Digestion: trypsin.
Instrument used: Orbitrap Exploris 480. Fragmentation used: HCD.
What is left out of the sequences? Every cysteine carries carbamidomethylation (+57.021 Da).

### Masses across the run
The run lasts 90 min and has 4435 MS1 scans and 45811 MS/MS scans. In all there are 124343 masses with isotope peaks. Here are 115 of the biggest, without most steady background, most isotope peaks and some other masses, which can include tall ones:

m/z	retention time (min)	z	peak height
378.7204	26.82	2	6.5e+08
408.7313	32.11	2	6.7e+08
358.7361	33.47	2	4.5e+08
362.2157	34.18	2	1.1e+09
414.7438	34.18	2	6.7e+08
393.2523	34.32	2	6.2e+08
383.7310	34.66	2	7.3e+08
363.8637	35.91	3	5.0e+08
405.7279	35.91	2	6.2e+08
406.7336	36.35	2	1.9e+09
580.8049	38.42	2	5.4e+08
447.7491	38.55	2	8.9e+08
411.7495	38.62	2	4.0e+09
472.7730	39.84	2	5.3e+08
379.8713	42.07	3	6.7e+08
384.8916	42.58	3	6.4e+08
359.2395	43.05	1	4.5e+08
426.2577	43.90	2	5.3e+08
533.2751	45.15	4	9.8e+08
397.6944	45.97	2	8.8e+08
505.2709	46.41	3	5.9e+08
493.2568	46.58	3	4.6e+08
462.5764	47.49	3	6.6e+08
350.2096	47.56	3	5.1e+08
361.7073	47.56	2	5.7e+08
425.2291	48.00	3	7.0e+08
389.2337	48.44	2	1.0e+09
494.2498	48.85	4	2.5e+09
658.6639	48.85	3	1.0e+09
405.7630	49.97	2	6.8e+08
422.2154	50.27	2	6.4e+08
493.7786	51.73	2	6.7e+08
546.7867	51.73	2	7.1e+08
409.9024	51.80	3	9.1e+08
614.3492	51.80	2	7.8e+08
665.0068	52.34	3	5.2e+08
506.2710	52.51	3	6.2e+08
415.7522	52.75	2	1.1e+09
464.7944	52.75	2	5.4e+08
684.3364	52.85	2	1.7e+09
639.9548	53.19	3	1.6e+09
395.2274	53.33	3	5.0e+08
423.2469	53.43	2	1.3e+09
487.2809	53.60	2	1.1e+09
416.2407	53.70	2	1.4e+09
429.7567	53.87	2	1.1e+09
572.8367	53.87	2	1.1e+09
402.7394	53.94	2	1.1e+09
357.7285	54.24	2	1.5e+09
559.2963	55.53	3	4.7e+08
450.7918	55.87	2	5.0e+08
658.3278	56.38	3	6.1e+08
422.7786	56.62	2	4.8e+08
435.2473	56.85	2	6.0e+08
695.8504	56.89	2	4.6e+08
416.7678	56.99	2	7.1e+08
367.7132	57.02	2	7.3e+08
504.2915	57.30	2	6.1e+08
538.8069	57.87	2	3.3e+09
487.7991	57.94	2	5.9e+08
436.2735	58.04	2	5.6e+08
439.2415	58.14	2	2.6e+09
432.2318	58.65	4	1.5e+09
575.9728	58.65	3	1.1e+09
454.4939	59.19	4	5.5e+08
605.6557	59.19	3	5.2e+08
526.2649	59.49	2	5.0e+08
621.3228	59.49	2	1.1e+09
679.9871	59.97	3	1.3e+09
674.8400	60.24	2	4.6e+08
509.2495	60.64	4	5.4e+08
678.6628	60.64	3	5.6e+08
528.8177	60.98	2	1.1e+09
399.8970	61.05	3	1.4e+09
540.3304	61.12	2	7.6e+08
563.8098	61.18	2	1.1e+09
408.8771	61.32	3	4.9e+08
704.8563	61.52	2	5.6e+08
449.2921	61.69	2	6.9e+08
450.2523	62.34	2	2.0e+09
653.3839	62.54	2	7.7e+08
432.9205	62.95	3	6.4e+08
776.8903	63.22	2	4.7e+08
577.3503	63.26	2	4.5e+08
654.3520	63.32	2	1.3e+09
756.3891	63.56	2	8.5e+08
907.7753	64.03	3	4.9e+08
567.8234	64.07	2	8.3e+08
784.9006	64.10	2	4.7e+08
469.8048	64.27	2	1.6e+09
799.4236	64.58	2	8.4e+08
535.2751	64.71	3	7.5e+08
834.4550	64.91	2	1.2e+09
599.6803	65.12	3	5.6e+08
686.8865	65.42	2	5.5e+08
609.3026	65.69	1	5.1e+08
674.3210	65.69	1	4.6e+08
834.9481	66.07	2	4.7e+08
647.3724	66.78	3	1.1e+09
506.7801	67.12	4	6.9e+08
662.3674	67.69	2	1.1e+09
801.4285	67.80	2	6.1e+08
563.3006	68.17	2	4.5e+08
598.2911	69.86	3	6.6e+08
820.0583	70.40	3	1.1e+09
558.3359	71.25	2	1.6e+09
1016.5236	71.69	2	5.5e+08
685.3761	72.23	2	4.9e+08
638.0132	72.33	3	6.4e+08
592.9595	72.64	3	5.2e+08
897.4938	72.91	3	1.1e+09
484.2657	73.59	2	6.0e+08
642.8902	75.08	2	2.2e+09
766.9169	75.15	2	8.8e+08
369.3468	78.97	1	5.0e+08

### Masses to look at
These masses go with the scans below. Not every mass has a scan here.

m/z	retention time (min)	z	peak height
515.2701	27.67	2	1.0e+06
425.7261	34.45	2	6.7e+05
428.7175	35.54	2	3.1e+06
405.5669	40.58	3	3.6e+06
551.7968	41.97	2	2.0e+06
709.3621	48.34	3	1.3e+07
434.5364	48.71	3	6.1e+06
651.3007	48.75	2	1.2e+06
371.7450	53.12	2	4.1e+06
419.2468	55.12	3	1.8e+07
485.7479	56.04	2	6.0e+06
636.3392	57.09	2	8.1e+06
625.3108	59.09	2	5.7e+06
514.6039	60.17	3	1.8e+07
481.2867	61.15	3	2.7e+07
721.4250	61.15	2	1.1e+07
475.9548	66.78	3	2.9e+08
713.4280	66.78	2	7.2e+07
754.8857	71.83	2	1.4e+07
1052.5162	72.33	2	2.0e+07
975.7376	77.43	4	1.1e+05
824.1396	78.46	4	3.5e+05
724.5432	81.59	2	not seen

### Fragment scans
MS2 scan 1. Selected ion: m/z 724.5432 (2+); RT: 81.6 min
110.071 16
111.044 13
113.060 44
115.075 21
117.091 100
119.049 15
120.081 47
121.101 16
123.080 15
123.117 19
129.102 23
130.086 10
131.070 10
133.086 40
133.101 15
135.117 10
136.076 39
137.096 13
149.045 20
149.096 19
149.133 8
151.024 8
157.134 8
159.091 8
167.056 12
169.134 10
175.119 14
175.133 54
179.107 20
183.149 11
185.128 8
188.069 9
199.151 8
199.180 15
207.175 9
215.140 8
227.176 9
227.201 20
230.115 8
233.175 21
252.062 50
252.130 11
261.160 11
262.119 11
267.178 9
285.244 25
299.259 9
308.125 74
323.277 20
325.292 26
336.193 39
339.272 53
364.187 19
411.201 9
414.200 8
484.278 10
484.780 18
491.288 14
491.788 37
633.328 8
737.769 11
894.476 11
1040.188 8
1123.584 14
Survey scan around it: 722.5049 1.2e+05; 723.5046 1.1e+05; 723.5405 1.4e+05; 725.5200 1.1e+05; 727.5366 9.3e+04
Peptide candidates: unassigned

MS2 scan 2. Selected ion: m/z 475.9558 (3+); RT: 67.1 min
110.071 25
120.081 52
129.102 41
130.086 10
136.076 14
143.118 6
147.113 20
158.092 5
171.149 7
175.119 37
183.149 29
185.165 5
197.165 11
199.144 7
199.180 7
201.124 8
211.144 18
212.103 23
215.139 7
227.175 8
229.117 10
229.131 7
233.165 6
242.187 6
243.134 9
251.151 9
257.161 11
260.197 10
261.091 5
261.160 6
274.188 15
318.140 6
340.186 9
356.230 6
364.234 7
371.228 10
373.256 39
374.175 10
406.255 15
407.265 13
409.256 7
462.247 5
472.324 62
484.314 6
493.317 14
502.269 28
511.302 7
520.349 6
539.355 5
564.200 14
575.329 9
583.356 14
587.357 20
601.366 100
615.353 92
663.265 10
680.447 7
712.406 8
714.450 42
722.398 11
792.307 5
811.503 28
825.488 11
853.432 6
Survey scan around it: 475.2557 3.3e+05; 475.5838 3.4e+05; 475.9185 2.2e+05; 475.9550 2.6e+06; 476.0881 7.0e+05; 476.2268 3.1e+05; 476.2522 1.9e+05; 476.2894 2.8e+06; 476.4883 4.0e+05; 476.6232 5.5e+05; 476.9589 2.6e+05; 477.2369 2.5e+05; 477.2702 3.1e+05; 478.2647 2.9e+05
Peptide candidates: {"KLEMIPLEVVVR": "high"}
Peak annotations:
y1-17: 158.092
internal VV-28: 171.149
y1: 175.119
internal IP-28: 183.149
internal VV: 199.144
internal EV-28: 201.124
internal IP: 211.144
internal LE-28: 215.139
internal EV: 229.117
b2: 242.187
internal LE: 243.134
y2-17: 257.161
internal EM: 261.091
y2: 274.188
internal PLE: 340.186
y3-17: 356.230
b3: 371.228
y3: 373.256
internal LEM: 374.175
y7^2: 406.255
y4: 472.324
b4: 502.269
y5-18: 583.356
a5: 587.357
y5: 601.366
b5: 615.353
b6: 712.406
y6: 714.450
y7: 811.503
b7: 825.488

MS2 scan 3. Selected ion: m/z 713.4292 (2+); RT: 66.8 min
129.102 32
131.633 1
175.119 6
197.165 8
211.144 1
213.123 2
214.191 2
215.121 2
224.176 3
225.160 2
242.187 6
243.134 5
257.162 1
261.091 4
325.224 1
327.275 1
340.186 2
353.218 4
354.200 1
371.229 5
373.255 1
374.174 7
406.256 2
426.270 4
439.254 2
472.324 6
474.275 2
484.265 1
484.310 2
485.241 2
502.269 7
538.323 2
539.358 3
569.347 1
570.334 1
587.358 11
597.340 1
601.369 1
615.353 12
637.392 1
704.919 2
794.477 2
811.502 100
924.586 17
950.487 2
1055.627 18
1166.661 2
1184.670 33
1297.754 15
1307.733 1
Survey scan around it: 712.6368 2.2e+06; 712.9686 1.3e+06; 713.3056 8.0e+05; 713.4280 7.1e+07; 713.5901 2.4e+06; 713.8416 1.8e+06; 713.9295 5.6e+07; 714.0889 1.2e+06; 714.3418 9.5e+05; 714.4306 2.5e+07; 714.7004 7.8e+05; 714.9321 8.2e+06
The same neutral mass as scan 2, at another charge and at about the same time. The peaks in common include scan 2's b4, b5, y1, y3, y4, y5, y7 and y7^2.
Peptide candidates: {"KLEMIPLEVVVR": "high"}
Peak annotations:
y1: 175.119
internal IP: 211.144
a2: 214.191
b2-18: 224.176
b2-17: 225.160
b2: 242.187
internal LE: 243.134
y2-17: 257.162
internal EM: 261.091
internal PLE: 340.186
b3-18: 353.218
b3-17: 354.200
b3: 371.229
y3: 373.255
internal LEM: 374.174
y7^2: 406.256
internal PLEV: 439.254
y4: 472.324
a4: 474.275
b4-17: 485.241
b4: 502.269
internal PLEVV: 538.323
a5: 587.358
b5-18: 597.340
y5: 601.369
b5: 615.353
internal PLEVVV: 637.392
precursor-17^2: 704.919
y7-17: 794.477
y7: 811.502
y8: 924.586
y9: 1055.627
y10-18: 1166.661
y10: 1184.670
y11: 1297.754

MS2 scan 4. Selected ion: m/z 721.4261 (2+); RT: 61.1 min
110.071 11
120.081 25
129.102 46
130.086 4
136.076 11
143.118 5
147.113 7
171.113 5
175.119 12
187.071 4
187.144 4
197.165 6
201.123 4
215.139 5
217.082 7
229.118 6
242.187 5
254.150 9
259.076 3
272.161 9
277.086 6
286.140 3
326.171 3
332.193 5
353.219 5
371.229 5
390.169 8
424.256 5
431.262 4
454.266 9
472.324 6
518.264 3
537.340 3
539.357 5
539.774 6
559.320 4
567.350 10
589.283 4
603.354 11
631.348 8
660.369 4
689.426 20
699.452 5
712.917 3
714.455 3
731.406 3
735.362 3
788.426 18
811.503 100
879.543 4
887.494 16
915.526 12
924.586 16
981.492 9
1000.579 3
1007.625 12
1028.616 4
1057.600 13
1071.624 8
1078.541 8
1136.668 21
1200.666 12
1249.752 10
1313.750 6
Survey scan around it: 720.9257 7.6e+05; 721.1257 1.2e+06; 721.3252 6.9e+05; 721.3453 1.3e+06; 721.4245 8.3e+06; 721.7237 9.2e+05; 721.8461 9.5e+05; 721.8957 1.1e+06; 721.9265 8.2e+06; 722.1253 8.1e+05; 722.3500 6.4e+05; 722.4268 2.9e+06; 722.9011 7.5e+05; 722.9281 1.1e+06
Against scan 2, the neutral mass is about 15.99 Da heavier. Shared peaks include that scan's b2, b3, y1, y4, y6 and y7. Moved by the same mass: scan 2's b4 to 518.264, b5 to 631.348.
Peptide candidates: {"KLEM[Oxidation]IPLEVVVR": "high"}
Peak annotations:
y1: 175.119
b2: 242.187
b3-18: 353.219
b3: 371.229
internal LEM[Oxidation]: 390.169
b4-64: 454.266
y4: 472.324
b4: 518.264
b5-64: 567.350
a5: 603.354
b5: 631.348
precursor-64^2: 689.426
precursor-17^2: 712.917
y6: 714.455
y7: 811.503
y8: 924.586
y9-64: 1007.625
y9: 1071.624
y10-64: 1136.668
y10: 1200.666
y11-64: 1249.752
y11: 1313.750

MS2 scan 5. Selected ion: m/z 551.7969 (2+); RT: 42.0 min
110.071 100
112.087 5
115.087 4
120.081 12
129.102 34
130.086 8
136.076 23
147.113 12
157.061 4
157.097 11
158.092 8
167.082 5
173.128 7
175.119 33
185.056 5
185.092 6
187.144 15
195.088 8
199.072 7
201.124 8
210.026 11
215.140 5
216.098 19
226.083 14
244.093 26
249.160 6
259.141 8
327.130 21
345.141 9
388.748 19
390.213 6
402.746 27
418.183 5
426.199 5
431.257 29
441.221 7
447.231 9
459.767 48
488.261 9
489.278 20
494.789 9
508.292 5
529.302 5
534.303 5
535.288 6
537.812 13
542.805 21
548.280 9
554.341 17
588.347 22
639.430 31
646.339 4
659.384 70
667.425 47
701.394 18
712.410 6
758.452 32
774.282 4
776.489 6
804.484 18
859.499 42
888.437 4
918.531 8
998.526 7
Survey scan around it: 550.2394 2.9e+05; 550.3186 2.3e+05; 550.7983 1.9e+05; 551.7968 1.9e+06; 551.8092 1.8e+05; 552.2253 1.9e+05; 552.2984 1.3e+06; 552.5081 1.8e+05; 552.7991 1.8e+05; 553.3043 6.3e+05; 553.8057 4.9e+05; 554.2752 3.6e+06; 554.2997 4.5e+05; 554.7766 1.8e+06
Peptide candidates: {"NETVAVVQSR": "high"}
Peak annotations:
Imm-R-17: 112.087
y1-17: 158.092
y1: 175.119
a2: 216.098
b2-18: 226.083
b2: 244.093
b3-18: 327.130
b3: 345.141
y3: 390.213
b4-18: 426.199
y4: 489.278
y5: 588.347
y6: 659.384
y7: 758.452
y8: 859.499

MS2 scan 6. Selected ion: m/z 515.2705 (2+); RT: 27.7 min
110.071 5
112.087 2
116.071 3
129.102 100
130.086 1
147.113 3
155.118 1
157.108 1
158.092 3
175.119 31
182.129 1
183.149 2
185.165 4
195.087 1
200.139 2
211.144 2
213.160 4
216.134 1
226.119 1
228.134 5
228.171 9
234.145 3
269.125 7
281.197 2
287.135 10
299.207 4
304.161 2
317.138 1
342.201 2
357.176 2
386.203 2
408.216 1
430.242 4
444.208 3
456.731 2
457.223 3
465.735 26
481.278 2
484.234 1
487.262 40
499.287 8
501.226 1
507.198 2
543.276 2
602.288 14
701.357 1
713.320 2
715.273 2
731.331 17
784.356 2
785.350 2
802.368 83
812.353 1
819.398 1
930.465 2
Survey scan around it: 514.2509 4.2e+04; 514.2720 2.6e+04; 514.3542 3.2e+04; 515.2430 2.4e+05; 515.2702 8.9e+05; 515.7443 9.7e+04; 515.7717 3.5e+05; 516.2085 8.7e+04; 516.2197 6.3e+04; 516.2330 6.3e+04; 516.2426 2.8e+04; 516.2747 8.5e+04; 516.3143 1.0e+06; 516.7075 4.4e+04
Peptide candidates: {"VKAEDGPASR": "high"}
Peak annotations:
Imm-R-17: 112.087
y1-18: 157.108
y1-17: 158.092
y1: 175.119
internal KA: 200.139
b2-17: 211.144
internal GPA: 226.119
b2: 228.171
b3-18: 281.197
b3: 299.207
y4: 430.242
internal KAED: 444.208
y9-18^2: 456.731
y9-17^2: 457.223
y9^2: 465.735
y5: 487.262
b5: 543.276
y6: 602.288
y7-18: 713.320
y7: 731.331
y8-18: 784.356
y8: 802.368
y9: 930.465

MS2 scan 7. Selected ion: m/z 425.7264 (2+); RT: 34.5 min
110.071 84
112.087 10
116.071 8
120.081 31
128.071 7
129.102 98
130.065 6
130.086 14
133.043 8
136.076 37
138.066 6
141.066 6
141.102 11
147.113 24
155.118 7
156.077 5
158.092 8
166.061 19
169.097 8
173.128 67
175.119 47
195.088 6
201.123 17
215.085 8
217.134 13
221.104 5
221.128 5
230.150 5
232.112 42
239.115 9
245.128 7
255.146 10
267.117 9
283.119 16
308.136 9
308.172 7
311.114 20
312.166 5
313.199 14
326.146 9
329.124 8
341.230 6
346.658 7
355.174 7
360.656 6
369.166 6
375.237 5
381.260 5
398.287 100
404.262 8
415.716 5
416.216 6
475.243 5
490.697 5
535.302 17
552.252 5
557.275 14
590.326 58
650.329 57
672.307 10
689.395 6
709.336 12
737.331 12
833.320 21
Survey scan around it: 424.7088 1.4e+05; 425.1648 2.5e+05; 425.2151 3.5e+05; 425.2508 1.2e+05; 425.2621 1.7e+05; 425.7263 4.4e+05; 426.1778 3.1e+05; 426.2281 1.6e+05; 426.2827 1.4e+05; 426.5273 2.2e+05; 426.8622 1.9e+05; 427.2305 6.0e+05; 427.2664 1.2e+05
Peptide candidates: {"SLDMTKR": "fairly high"}
Peak annotations:
Imm-R-17: 112.087
y1-17: 158.092
a2: 173.128
y1: 175.119
b2: 201.123
y3: 404.262
y4: 535.302
y5: 650.329

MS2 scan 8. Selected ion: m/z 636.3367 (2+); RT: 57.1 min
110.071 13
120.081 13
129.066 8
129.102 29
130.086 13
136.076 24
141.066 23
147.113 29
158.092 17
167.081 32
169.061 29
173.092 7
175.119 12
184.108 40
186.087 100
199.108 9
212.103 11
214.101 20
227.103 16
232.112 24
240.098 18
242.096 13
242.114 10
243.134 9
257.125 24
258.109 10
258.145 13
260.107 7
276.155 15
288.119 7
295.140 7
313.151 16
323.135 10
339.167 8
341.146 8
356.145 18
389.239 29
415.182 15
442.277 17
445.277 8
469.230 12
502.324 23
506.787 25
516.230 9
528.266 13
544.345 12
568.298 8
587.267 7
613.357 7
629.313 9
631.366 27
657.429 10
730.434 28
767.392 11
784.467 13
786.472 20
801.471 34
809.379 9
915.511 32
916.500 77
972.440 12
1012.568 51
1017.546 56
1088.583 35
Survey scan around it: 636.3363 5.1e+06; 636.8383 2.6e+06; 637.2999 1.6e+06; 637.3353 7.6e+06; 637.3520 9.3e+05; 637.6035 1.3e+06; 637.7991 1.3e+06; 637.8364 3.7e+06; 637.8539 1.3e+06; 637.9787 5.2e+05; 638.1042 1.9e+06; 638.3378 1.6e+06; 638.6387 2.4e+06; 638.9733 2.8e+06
Peptide candidates: {"QMPEEIVQAVK": "high"}
Peak annotations:
y1-18: 129.102
y1-17: 130.086
y1: 147.113
a2: 232.112
b2-18: 242.096
b2: 260.107
internal PEE: 356.145
y4: 445.277
internal PEEI: 469.230
y9^2: 506.787
y5: 544.345
internal PEEIV: 568.298
y6: 657.429
y7: 786.472
b7-18: 809.379
y8: 915.511
y9: 1012.568

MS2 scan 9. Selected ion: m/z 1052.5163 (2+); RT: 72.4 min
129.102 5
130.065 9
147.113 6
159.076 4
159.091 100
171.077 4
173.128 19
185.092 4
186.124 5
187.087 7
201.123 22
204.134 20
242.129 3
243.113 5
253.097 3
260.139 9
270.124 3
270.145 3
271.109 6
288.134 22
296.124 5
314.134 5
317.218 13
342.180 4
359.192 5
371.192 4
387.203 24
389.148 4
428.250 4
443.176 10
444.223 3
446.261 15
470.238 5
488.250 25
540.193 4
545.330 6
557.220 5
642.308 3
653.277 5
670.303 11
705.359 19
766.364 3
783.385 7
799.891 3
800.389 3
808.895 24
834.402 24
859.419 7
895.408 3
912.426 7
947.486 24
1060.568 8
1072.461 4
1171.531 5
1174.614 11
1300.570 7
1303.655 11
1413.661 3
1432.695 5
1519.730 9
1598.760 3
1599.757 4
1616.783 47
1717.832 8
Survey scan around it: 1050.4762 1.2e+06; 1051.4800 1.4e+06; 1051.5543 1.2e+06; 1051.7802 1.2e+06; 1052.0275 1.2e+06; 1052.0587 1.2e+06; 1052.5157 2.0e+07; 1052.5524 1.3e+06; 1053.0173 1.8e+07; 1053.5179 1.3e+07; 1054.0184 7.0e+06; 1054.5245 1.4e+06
Peptide candidates: {"SLWTPSEENLLECVELGK": "high"}
Peak annotations:
y1-18: 129.102
y1: 147.113
Imm-W: 159.091
a2: 173.128
internal PS: 185.092
y2-18: 186.124
b2: 201.123
y2: 204.134
internal WT-28: 260.139
internal WT-18: 270.124
internal WT: 288.134
internal PSE-18: 296.124
internal PSE: 314.134
y3: 317.218
b3: 387.203
internal ECV: 389.148
y4-18: 428.250
internal PSEE: 443.176
y4: 446.261
b4-18: 470.238
b4: 488.250
y5: 545.330
internal PSEEN: 557.220
internal PSEENL: 670.303
y6: 705.359
y14-18^2: 799.891
y14-17^2: 800.389
y14^2: 808.895
y7: 834.402
y15^2: 859.419
y8: 947.486
y9: 1060.568
y10: 1174.614
y11: 1303.655
y12: 1432.695
y13: 1519.730
y14-18: 1598.760
y14-17: 1599.757
y14: 1616.783
y15: 1717.832

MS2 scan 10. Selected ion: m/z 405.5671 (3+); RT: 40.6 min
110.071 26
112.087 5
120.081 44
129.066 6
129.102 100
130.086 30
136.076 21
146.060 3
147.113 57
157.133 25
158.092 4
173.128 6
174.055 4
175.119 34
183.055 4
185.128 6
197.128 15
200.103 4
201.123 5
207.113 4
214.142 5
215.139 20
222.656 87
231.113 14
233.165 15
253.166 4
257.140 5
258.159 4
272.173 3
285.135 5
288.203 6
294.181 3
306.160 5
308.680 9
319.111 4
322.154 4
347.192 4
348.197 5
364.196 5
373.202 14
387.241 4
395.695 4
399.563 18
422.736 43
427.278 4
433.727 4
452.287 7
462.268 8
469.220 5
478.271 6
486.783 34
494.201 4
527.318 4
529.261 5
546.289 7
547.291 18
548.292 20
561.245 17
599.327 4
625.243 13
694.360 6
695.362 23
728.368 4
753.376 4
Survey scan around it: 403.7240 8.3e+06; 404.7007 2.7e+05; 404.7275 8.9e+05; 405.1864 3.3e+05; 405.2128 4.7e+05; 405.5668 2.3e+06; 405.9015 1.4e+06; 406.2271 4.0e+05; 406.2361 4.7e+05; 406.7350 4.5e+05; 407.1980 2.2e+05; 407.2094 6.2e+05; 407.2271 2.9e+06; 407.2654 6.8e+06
Peptide candidates: {"EIKVEGDLRR": "high"}
Peak annotations:
Imm-R-17: 112.087
y1-17: 158.092
y1: 175.119
y3-17^2: 214.142
a2: 215.139
y3^2: 222.656
y5^2: 308.680
y6-18^2: 364.196
y6^2: 373.202
precursor-18^3: 399.563
y7^2: 422.736
y3-17: 427.278
b4-18: 452.287
y8-17^2: 478.271
y8^2: 486.783
y5-17: 599.327
y6-17: 728.368
b7-18: 753.376

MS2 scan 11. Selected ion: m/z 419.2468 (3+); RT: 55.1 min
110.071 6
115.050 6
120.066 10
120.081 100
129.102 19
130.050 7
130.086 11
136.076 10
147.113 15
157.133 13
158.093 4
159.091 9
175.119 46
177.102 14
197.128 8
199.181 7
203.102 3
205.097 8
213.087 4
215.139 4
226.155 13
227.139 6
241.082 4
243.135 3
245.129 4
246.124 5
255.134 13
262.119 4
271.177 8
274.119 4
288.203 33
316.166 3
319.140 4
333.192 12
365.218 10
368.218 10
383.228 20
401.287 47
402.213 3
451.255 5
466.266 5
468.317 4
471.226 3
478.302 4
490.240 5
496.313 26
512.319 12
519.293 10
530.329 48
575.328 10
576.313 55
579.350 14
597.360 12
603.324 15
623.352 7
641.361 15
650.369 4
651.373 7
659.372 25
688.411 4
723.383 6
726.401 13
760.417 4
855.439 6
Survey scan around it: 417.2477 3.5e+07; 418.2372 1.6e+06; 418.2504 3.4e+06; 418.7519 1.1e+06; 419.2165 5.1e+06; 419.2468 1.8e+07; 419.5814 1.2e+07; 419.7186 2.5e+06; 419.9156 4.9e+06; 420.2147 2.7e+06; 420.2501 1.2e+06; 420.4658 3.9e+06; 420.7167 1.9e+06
Peptide candidates: not identified

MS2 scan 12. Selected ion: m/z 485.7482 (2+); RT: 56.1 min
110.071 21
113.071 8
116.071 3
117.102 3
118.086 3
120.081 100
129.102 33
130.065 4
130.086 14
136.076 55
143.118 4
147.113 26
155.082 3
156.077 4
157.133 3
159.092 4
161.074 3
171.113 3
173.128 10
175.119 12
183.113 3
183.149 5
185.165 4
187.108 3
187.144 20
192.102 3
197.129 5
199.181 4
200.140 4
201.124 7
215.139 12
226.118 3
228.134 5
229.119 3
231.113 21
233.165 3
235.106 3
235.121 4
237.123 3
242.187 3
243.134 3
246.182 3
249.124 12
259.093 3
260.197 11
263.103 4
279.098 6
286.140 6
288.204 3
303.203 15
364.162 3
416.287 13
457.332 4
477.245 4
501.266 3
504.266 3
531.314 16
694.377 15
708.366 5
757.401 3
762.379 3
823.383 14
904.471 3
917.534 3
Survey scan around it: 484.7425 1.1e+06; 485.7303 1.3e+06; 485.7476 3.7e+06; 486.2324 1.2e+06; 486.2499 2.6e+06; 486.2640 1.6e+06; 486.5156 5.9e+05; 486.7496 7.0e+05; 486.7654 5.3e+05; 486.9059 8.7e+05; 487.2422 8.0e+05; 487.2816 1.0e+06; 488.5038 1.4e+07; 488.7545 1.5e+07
Peptide candidates: {"EFYDIGVK": "fairly high"}
Peak annotations:
Imm-F: 120.081
y1-18: 129.102
y1-17: 130.086
Imm-Y: 136.076
internal IG-28: 143.118
y1: 147.113
internal IG: 171.113
internal DI-28: 201.124
internal DI: 229.119
y2: 246.182
a2: 249.124
internal YD: 279.098
internal DIG: 286.140
y3: 303.203
y4: 416.287
y5: 531.314
y6: 694.377

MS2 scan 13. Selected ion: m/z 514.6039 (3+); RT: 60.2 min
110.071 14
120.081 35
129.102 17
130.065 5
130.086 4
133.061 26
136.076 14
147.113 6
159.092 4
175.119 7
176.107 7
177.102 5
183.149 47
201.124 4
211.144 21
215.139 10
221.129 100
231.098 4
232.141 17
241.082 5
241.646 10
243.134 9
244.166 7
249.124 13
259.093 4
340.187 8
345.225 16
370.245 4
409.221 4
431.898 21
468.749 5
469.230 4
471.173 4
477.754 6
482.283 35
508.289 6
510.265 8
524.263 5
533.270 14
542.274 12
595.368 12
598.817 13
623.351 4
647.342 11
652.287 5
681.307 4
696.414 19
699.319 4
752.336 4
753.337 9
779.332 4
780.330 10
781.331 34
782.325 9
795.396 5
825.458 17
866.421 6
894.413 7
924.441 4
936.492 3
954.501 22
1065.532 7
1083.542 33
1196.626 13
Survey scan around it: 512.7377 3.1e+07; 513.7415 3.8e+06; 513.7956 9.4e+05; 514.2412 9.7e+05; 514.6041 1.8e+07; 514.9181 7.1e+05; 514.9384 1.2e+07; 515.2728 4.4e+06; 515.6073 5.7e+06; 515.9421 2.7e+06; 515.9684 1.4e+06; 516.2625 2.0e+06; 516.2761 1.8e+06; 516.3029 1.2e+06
Peptide candidates: {"TFPLEEETIHIGR": "high"}
Peak annotations:
Imm-H: 110.071
Imm-F: 120.081
y1: 175.119
internal PL-28: 183.149
internal PL: 211.144
internal TI: 215.139
a2: 221.129
internal ET: 231.098
y2: 232.141
internal EE-18: 241.082
y4^2: 241.646
internal LE: 243.134
b2: 249.124
internal EE: 259.093
internal PLE: 340.187
y3: 345.225
y11^3: 431.898
y8-18^2: 468.749
internal PLEE: 469.230
y8^2: 477.754
y4: 482.283
y9-18^2: 533.270
y9^2: 542.274
y5: 595.368
y10^2: 598.817
y11^2: 647.342
y6: 696.414
internal PLEEET: 699.319
y7: 825.458
y8-18: 936.492
y8: 954.501
y9-18: 1065.532
y9: 1083.542
y10: 1196.626

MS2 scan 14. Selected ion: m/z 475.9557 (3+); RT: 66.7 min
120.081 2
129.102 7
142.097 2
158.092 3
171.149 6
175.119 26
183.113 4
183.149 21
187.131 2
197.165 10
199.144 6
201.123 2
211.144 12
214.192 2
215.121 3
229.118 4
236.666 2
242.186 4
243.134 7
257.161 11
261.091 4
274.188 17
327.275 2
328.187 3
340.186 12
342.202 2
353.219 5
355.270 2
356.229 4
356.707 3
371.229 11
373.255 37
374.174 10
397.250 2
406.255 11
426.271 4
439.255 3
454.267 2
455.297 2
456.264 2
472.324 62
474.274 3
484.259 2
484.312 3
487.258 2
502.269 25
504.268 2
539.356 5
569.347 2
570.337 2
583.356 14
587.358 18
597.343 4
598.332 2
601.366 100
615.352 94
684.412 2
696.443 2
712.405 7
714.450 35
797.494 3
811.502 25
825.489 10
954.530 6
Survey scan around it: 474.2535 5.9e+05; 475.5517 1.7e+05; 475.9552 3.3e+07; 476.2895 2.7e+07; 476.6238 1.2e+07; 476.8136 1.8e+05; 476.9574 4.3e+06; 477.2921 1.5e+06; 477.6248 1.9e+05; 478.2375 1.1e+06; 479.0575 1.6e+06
The same precursor as scan 2 and at about the same time. The peaks in common include that scan's y1, y2, y3, y4, y5, y6, y7 and y7^2.
Peptide candidates: {"KLEMIPLEVVVR": "high"}
Peak annotations:
y1-17: 158.092
internal VV-28: 171.149
y1: 175.119
internal IP-28: 183.149
y3^2: 187.131
internal VV: 199.144
internal EV-28: 201.123
internal IP: 211.144
a2: 214.192
internal EV: 229.118
y4^2: 236.666
b2: 242.186
internal LE: 243.134
y2-17: 257.161
internal EM: 261.091
y2: 274.188
internal EVV: 328.187
internal PLE: 340.186
internal LEV: 342.202
b3-18: 353.219
y3-17: 356.229
b6^2: 356.707
b3: 371.229
y3: 373.255
internal LEM: 374.174
y7-18^2: 397.250
y7^2: 406.255
internal PLEV: 439.255
y4-17: 455.297
y4: 472.324
a4: 474.274
b4-18: 484.259
internal LEMI: 487.258
b4: 502.269
y5-18: 583.356
a5: 587.358
b5-18: 597.343
b5-17: 598.332
y5: 601.366
b5: 615.352
a6: 684.412
y6-18: 696.443
b6: 712.405
y6: 714.450
a7: 797.494
y7: 811.502
b7: 825.489
b8: 954.530

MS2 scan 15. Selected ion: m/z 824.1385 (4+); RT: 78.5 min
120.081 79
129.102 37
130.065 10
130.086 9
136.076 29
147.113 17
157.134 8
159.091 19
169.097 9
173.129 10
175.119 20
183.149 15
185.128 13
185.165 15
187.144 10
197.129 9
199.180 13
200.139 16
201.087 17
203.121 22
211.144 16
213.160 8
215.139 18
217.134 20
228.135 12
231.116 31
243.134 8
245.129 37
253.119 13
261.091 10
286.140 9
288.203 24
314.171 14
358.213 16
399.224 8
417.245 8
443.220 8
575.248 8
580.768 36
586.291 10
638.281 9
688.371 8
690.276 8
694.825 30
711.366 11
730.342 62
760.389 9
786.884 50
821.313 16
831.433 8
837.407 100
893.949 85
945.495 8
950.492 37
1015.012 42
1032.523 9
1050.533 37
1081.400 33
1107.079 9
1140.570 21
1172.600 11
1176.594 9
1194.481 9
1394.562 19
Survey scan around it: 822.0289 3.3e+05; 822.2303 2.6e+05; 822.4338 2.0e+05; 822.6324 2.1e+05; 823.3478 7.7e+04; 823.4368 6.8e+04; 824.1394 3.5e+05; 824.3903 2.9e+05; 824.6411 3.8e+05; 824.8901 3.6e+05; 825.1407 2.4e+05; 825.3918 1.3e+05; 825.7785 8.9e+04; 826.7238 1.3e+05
Peptide candidates: {"GMKEEDMMEIAEIITLALDENNDRDEIR": "high"}
Peak annotations:
internal IA-28: 157.134
y1: 175.119
internal IA: 185.128
internal IT-28: 187.144
internal IT-18: 197.129
internal AE: 201.087
internal IT: 215.139
internal EI: 243.134
internal ME: 261.091
y2: 288.203
internal EIA: 314.171
y3: 417.245
b5: 575.248
y9^2: 580.768
y10^2: 638.281
y5: 688.371
b6: 690.276
y11^2: 694.825
y12^2: 730.342
y13^2: 786.884
b7: 821.313
y14^2: 837.407
y15^2: 893.949
y16^2: 950.492
y17^2: 1015.012
y18^2: 1050.533
b9: 1081.400
y19^2: 1107.079
b10: 1194.481
b12: 1394.562

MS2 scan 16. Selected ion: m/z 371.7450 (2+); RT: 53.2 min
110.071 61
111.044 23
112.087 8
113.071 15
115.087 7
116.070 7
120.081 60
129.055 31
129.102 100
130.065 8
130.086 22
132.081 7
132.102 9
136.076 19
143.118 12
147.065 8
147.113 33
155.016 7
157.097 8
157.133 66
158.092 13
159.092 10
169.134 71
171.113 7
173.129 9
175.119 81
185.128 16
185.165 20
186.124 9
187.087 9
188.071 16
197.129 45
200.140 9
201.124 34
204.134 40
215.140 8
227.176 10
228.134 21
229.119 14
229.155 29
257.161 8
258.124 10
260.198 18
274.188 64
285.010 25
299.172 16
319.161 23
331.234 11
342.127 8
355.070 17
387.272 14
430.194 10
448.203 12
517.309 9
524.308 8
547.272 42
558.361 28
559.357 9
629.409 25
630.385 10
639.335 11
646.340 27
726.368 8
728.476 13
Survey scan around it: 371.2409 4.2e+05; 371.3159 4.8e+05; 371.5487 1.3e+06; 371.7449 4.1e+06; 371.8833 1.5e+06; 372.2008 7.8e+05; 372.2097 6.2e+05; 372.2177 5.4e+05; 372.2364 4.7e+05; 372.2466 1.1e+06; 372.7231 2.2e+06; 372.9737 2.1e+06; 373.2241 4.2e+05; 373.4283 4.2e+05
Peptide candidates: {"AINLALK": "low", "AINLAIK": "low"}
Leucine and isoleucine cannot be told apart here.
Peak annotations (best match):
y1-18: 129.102
y1-17: 130.086
y1: 147.113
a2: 157.133
b2: 185.128
y2: 260.198
b3: 299.172
y3: 331.234
y5: 558.361

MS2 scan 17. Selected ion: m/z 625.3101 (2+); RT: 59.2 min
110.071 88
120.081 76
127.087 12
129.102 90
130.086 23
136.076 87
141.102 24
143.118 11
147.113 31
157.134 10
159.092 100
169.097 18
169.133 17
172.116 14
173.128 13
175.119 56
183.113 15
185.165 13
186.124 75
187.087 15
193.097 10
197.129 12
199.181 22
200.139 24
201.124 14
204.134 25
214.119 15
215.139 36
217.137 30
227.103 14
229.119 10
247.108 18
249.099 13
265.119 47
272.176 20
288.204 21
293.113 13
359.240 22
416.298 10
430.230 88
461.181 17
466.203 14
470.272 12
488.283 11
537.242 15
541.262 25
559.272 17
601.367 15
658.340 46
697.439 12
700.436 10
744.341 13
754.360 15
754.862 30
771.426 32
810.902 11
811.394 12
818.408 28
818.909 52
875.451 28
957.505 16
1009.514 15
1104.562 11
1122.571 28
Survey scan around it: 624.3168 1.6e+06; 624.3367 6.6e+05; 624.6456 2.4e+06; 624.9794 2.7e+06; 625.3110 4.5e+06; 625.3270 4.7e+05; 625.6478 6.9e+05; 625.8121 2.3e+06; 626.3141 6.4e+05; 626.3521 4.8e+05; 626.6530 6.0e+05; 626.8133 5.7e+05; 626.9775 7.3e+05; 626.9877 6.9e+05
Peptide candidates: {"EYWIVEPEGK": "high"}
Peak annotations:
y1-18: 129.102
y1-17: 130.086
Imm-Y: 136.076
y1: 147.113
Imm-W: 159.092
y2-18: 186.124
y2: 204.134
a2: 265.119
b2: 293.113
y4: 430.230
b3-18: 461.181
y5-18: 541.262
y5: 559.272
y6: 658.340
y7: 771.426
y8: 957.505

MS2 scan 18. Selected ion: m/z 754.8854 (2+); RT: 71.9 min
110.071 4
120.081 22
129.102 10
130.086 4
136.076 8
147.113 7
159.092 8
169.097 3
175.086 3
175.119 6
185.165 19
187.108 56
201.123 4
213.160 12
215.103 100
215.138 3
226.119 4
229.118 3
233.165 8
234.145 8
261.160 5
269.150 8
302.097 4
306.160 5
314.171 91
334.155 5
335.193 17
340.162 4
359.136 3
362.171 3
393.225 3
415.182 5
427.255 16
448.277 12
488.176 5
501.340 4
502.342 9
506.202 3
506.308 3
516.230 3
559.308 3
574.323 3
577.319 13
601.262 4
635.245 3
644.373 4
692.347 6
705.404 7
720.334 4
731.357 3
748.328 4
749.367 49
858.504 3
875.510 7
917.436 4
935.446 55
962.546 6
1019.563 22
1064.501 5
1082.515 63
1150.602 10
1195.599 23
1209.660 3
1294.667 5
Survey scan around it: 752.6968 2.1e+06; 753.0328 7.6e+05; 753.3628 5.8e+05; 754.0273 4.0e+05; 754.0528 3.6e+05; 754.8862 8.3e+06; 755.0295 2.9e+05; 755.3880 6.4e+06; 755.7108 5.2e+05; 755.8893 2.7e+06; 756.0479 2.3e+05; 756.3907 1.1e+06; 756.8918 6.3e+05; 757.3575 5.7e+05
Peptide candidates: {"DVVIFWGDELTSK": "high"}
Peak annotations:
Imm-F: 120.081
y1-18: 129.102
y1-17: 130.086
y1: 147.113
Imm-W: 159.092
internal VI-28: 185.165
a2: 187.108
internal VI: 213.160
b2: 215.103
internal LT: 215.138
internal IF-28: 233.165
y2: 234.145
internal IF: 261.160
internal GDE: 302.097
internal FW-28: 306.160
b3: 314.171
internal FW: 334.155
y3: 335.193
internal WGD: 359.136
internal GDEL: 415.182
b4: 427.255
y4: 448.277
internal WGDE: 488.176
internal FWGD: 506.202
y5-18: 559.308
b5: 574.323
y5: 577.319
y6: 692.347
y7-18: 731.357
y7: 749.367
y8-18: 917.436
y8: 935.446
y9-18: 1064.501
y9: 1082.515
y10: 1195.599
y11: 1294.667

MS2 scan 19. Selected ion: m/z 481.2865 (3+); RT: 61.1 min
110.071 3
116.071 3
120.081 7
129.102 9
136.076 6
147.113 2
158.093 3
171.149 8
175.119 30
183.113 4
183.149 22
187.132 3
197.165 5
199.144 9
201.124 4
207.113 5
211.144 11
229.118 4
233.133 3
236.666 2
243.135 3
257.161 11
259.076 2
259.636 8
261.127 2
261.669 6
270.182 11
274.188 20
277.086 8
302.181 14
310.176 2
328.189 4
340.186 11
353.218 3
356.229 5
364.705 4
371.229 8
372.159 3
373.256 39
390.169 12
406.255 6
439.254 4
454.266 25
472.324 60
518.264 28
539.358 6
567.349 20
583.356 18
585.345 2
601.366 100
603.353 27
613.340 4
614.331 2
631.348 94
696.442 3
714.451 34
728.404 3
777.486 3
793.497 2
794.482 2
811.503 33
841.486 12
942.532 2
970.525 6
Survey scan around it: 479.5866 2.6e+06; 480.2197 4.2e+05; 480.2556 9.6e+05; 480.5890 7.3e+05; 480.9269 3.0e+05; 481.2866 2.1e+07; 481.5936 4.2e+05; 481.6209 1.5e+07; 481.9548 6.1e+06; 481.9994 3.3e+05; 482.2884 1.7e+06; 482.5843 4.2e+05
Same neutral mass as scan 4, in a different charge state and at about the same time. The peaks in common include scan 4's b3, b4, b5, y1, y4, y6 and y7.
Peptide candidates: {"KLEM[Oxidation]IPLEVVVR": "high"}
Peak annotations:
y1-17: 158.093
internal VV-28: 171.149
y1: 175.119
internal IP-28: 183.149
y3^2: 187.132
internal VV: 199.144
internal EV-28: 201.124
internal IP: 211.144
internal EV: 229.118
internal M[Oxidation]I-28: 233.133
y4^2: 236.666
internal LE: 243.135
y2-17: 257.161
internal EM[Oxidation]-18: 259.076
b4^2: 259.636
internal M[Oxidation]I: 261.127
y2: 274.188
internal EM[Oxidation]: 277.086
internal EVV-18: 310.176
internal EVV: 328.189
internal PLE: 340.186
b3-18: 353.218
y3-17: 356.229
b6^2: 364.705
b3: 371.229
internal LEM[Oxidation]-18: 372.159
y3: 373.256
internal LEM[Oxidation]: 390.169
y7^2: 406.255
internal PLEV: 439.254
b4-64: 454.266
y4: 472.324
b4: 518.264
b5-64: 567.349
y5-18: 583.356
y5: 601.366
a5: 603.353
b5-18: 613.340
b5: 631.348
y6-18: 696.442
y6: 714.451
b6: 728.404
b7-64: 777.486
y7-18: 793.497
y7-17: 794.482
y7: 811.503
b7: 841.486
a8: 942.532
b8: 970.525

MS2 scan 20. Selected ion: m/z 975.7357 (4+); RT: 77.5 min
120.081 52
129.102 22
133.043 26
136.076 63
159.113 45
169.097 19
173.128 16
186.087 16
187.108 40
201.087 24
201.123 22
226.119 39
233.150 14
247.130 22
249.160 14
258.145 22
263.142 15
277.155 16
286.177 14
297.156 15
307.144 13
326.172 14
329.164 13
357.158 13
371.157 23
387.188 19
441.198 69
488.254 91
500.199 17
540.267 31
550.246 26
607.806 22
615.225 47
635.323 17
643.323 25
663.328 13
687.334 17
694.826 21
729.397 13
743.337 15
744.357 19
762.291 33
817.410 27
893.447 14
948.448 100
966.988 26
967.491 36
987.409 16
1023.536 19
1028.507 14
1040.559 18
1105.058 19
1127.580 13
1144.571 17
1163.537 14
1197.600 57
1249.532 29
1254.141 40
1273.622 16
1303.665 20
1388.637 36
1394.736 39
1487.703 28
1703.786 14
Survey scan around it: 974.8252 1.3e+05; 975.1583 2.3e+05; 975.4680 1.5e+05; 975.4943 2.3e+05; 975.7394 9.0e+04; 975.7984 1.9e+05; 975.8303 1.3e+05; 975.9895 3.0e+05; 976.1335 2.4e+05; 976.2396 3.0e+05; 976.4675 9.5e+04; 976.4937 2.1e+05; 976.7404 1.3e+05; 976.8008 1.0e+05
Peptide candidates: {"SVAEYTANLCANVIGQYIFGALAHESKESILGWCK": "fairly high"}
Peak annotations:
Imm-F: 120.081
y1-18: 129.102
Imm-C(cam): 133.043
Imm-Y: 136.076
a2: 159.113
b2-18: 169.097
b2: 187.108
b3: 258.145
y2: 307.144
b4: 387.188
b5: 550.246
y5: 663.328
y16^2: 893.447
y17^2: 966.988
y17^2 iso1: 967.491
y18^2: 1023.536
y19^2: 1105.058
y21^2: 1197.600
y22^2: 1254.141
b24-18^2: 1273.622
y23^2: 1303.665

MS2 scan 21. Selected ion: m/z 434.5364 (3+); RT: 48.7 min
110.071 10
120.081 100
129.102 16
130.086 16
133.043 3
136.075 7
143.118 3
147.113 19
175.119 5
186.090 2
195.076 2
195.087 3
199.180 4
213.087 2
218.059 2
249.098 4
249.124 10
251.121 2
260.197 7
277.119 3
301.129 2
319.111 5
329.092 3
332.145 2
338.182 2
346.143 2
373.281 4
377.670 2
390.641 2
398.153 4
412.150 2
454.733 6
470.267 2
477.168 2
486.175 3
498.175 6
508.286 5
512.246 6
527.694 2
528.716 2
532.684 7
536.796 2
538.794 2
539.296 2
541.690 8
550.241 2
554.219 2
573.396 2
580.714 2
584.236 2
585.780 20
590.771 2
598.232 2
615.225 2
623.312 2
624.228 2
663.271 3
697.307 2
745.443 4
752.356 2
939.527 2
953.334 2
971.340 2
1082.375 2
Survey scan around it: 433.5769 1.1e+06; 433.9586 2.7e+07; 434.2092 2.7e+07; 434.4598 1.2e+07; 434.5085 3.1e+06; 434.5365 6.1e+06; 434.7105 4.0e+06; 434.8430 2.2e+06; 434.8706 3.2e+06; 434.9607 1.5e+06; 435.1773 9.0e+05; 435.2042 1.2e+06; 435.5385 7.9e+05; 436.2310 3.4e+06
Peptide candidates: {"MFDREDGLYR": "high"}
Peak annotations:
Imm-F: 120.081
Imm-Y: 136.075
y1: 175.119
a2: 251.121
y2: 338.182
y7^2: 454.733
y4: 508.286
y8^2: 512.246
b4: 550.241
y9^2: 585.780
y5: 623.312
y6: 752.356

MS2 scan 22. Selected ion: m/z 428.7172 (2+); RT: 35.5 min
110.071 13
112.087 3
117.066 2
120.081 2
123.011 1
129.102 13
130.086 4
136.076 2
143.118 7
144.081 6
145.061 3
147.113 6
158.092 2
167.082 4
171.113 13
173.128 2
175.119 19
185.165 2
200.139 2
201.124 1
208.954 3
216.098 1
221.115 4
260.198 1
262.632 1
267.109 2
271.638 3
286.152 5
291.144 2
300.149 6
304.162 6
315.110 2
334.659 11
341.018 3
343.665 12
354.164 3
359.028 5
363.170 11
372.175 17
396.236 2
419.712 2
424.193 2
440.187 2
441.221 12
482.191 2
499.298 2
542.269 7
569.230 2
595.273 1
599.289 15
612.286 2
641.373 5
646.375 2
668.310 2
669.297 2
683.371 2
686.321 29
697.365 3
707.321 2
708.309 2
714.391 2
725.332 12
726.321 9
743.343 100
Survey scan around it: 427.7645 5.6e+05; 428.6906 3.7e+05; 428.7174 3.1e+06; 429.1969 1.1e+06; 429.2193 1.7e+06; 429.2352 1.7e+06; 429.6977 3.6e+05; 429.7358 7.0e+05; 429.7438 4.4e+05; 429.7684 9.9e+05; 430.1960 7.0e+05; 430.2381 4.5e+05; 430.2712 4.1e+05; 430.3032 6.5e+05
Peptide candidates: {"IGSGTHER": "high"}
Peak annotations:
Imm-H: 110.071
Imm-R-17: 112.087
internal GS-28: 117.066
a2: 143.118
internal GS: 145.061
y1-17: 158.092
b2: 171.113
y1: 175.119
y4-18^2: 262.632
internal HE: 267.109
y4^2: 271.638
y2-18: 286.152
y5-18^2: 291.144
y5^2: 300.149
y2: 304.162
y6-18^2: 334.659
y6^2: 343.665
y7-18^2: 363.170
y7^2: 372.175
precursor-18^2: 419.712
y3-17: 424.193
y3: 441.221
y4: 542.269
y5: 599.289
y6-18: 668.310
y6-17: 669.297
y6: 686.321
y7-18: 725.332
y7-17: 726.321
y7: 743.343

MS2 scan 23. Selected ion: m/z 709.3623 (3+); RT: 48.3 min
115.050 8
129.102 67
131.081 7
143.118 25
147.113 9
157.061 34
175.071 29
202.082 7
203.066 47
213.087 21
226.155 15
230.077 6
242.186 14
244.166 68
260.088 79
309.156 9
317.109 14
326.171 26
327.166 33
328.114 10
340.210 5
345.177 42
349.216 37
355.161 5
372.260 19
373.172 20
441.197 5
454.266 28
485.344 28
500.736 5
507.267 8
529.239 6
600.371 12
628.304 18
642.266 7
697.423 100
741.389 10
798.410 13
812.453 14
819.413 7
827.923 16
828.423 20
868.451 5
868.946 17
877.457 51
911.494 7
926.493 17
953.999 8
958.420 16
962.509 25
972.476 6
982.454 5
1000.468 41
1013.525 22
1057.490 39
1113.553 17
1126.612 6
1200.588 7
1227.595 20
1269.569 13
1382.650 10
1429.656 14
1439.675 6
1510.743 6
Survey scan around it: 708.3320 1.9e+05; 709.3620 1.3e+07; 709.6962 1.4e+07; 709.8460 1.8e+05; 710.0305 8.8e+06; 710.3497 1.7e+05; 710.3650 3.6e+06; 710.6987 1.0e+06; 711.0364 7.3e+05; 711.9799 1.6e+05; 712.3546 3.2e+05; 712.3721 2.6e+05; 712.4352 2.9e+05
Peptide candidates: {"SDGIVNREELSNDPD[Methyl]VKPK": "low", "SDGIVNREELSNDPDVK[Methyl]PK": "very low"}
These differ only in where the modification sits.
Peak annotations (best match):
y1-18: 129.102
y1: 147.113
a2: 175.071
internal SN: 202.082
b2: 203.066
internal DP: 213.087
y2-18: 226.155
internal ND: 230.077
y2: 244.166
b3: 260.088
internal SND: 317.109
internal PD[Methyl]V: 326.171
y6-18^2: 340.210
a4: 345.177
y6^2: 349.216
b4-18: 355.161
y3: 372.260
b4: 373.172
internal DPD[Methyl]V: 441.197
internal PD[Methyl]VK: 454.266
b9^2: 500.736
y9^2: 507.267
internal NREE: 529.239
y5: 600.371
y6: 697.423
y7: 812.453
y14-17^2: 819.413
y14^2: 827.923
y14^2 iso1: 828.423
y15-18^2: 868.451
y15-17^2: 868.946
y15^2: 877.457
y8: 926.493
y17-17^2: 953.999
y17^2: 962.509
a9: 972.476
b9-18: 982.454
b9: 1000.468
y9: 1013.525
b10: 1113.553
y10: 1126.612
b11: 1200.588
b13: 1429.656

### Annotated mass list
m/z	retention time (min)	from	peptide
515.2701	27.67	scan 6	VKAEDGPASR
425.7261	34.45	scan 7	SLDMTKR
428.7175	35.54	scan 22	IGSGTHER
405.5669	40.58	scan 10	EIKVEGDLRR
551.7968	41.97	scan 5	NETVAVVQSR
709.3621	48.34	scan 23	SDGIVNREELSNDPD[Methyl]VKPK (uncertain)
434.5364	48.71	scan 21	MFDREDGLYR
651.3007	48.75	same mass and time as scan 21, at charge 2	MFDREDGLYR
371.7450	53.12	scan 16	AINLALK (I or L uncertain)
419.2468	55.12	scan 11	unlabelled
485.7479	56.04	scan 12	EFYDIGVK
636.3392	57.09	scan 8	QMPEEIVQAVK
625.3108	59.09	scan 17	EYWIVEPEGK
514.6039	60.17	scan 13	TFPLEEETIHIGR
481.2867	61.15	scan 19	KLEM[Oxidation]IPLEVVVR
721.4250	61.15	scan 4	KLEM[Oxidation]IPLEVVVR
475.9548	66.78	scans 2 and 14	KLEMIPLEVVVR
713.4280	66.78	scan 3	KLEMIPLEVVVR
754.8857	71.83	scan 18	DVVIFWGDELTSK
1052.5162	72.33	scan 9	SLWTPSEENLLECVELGK
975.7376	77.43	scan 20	SVAEYTANLCANVIGQYIFGALAHESKESILGWCK
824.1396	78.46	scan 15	GMKEEDMMEIAEIITLALDENNDRDEIR
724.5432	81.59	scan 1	unlabelled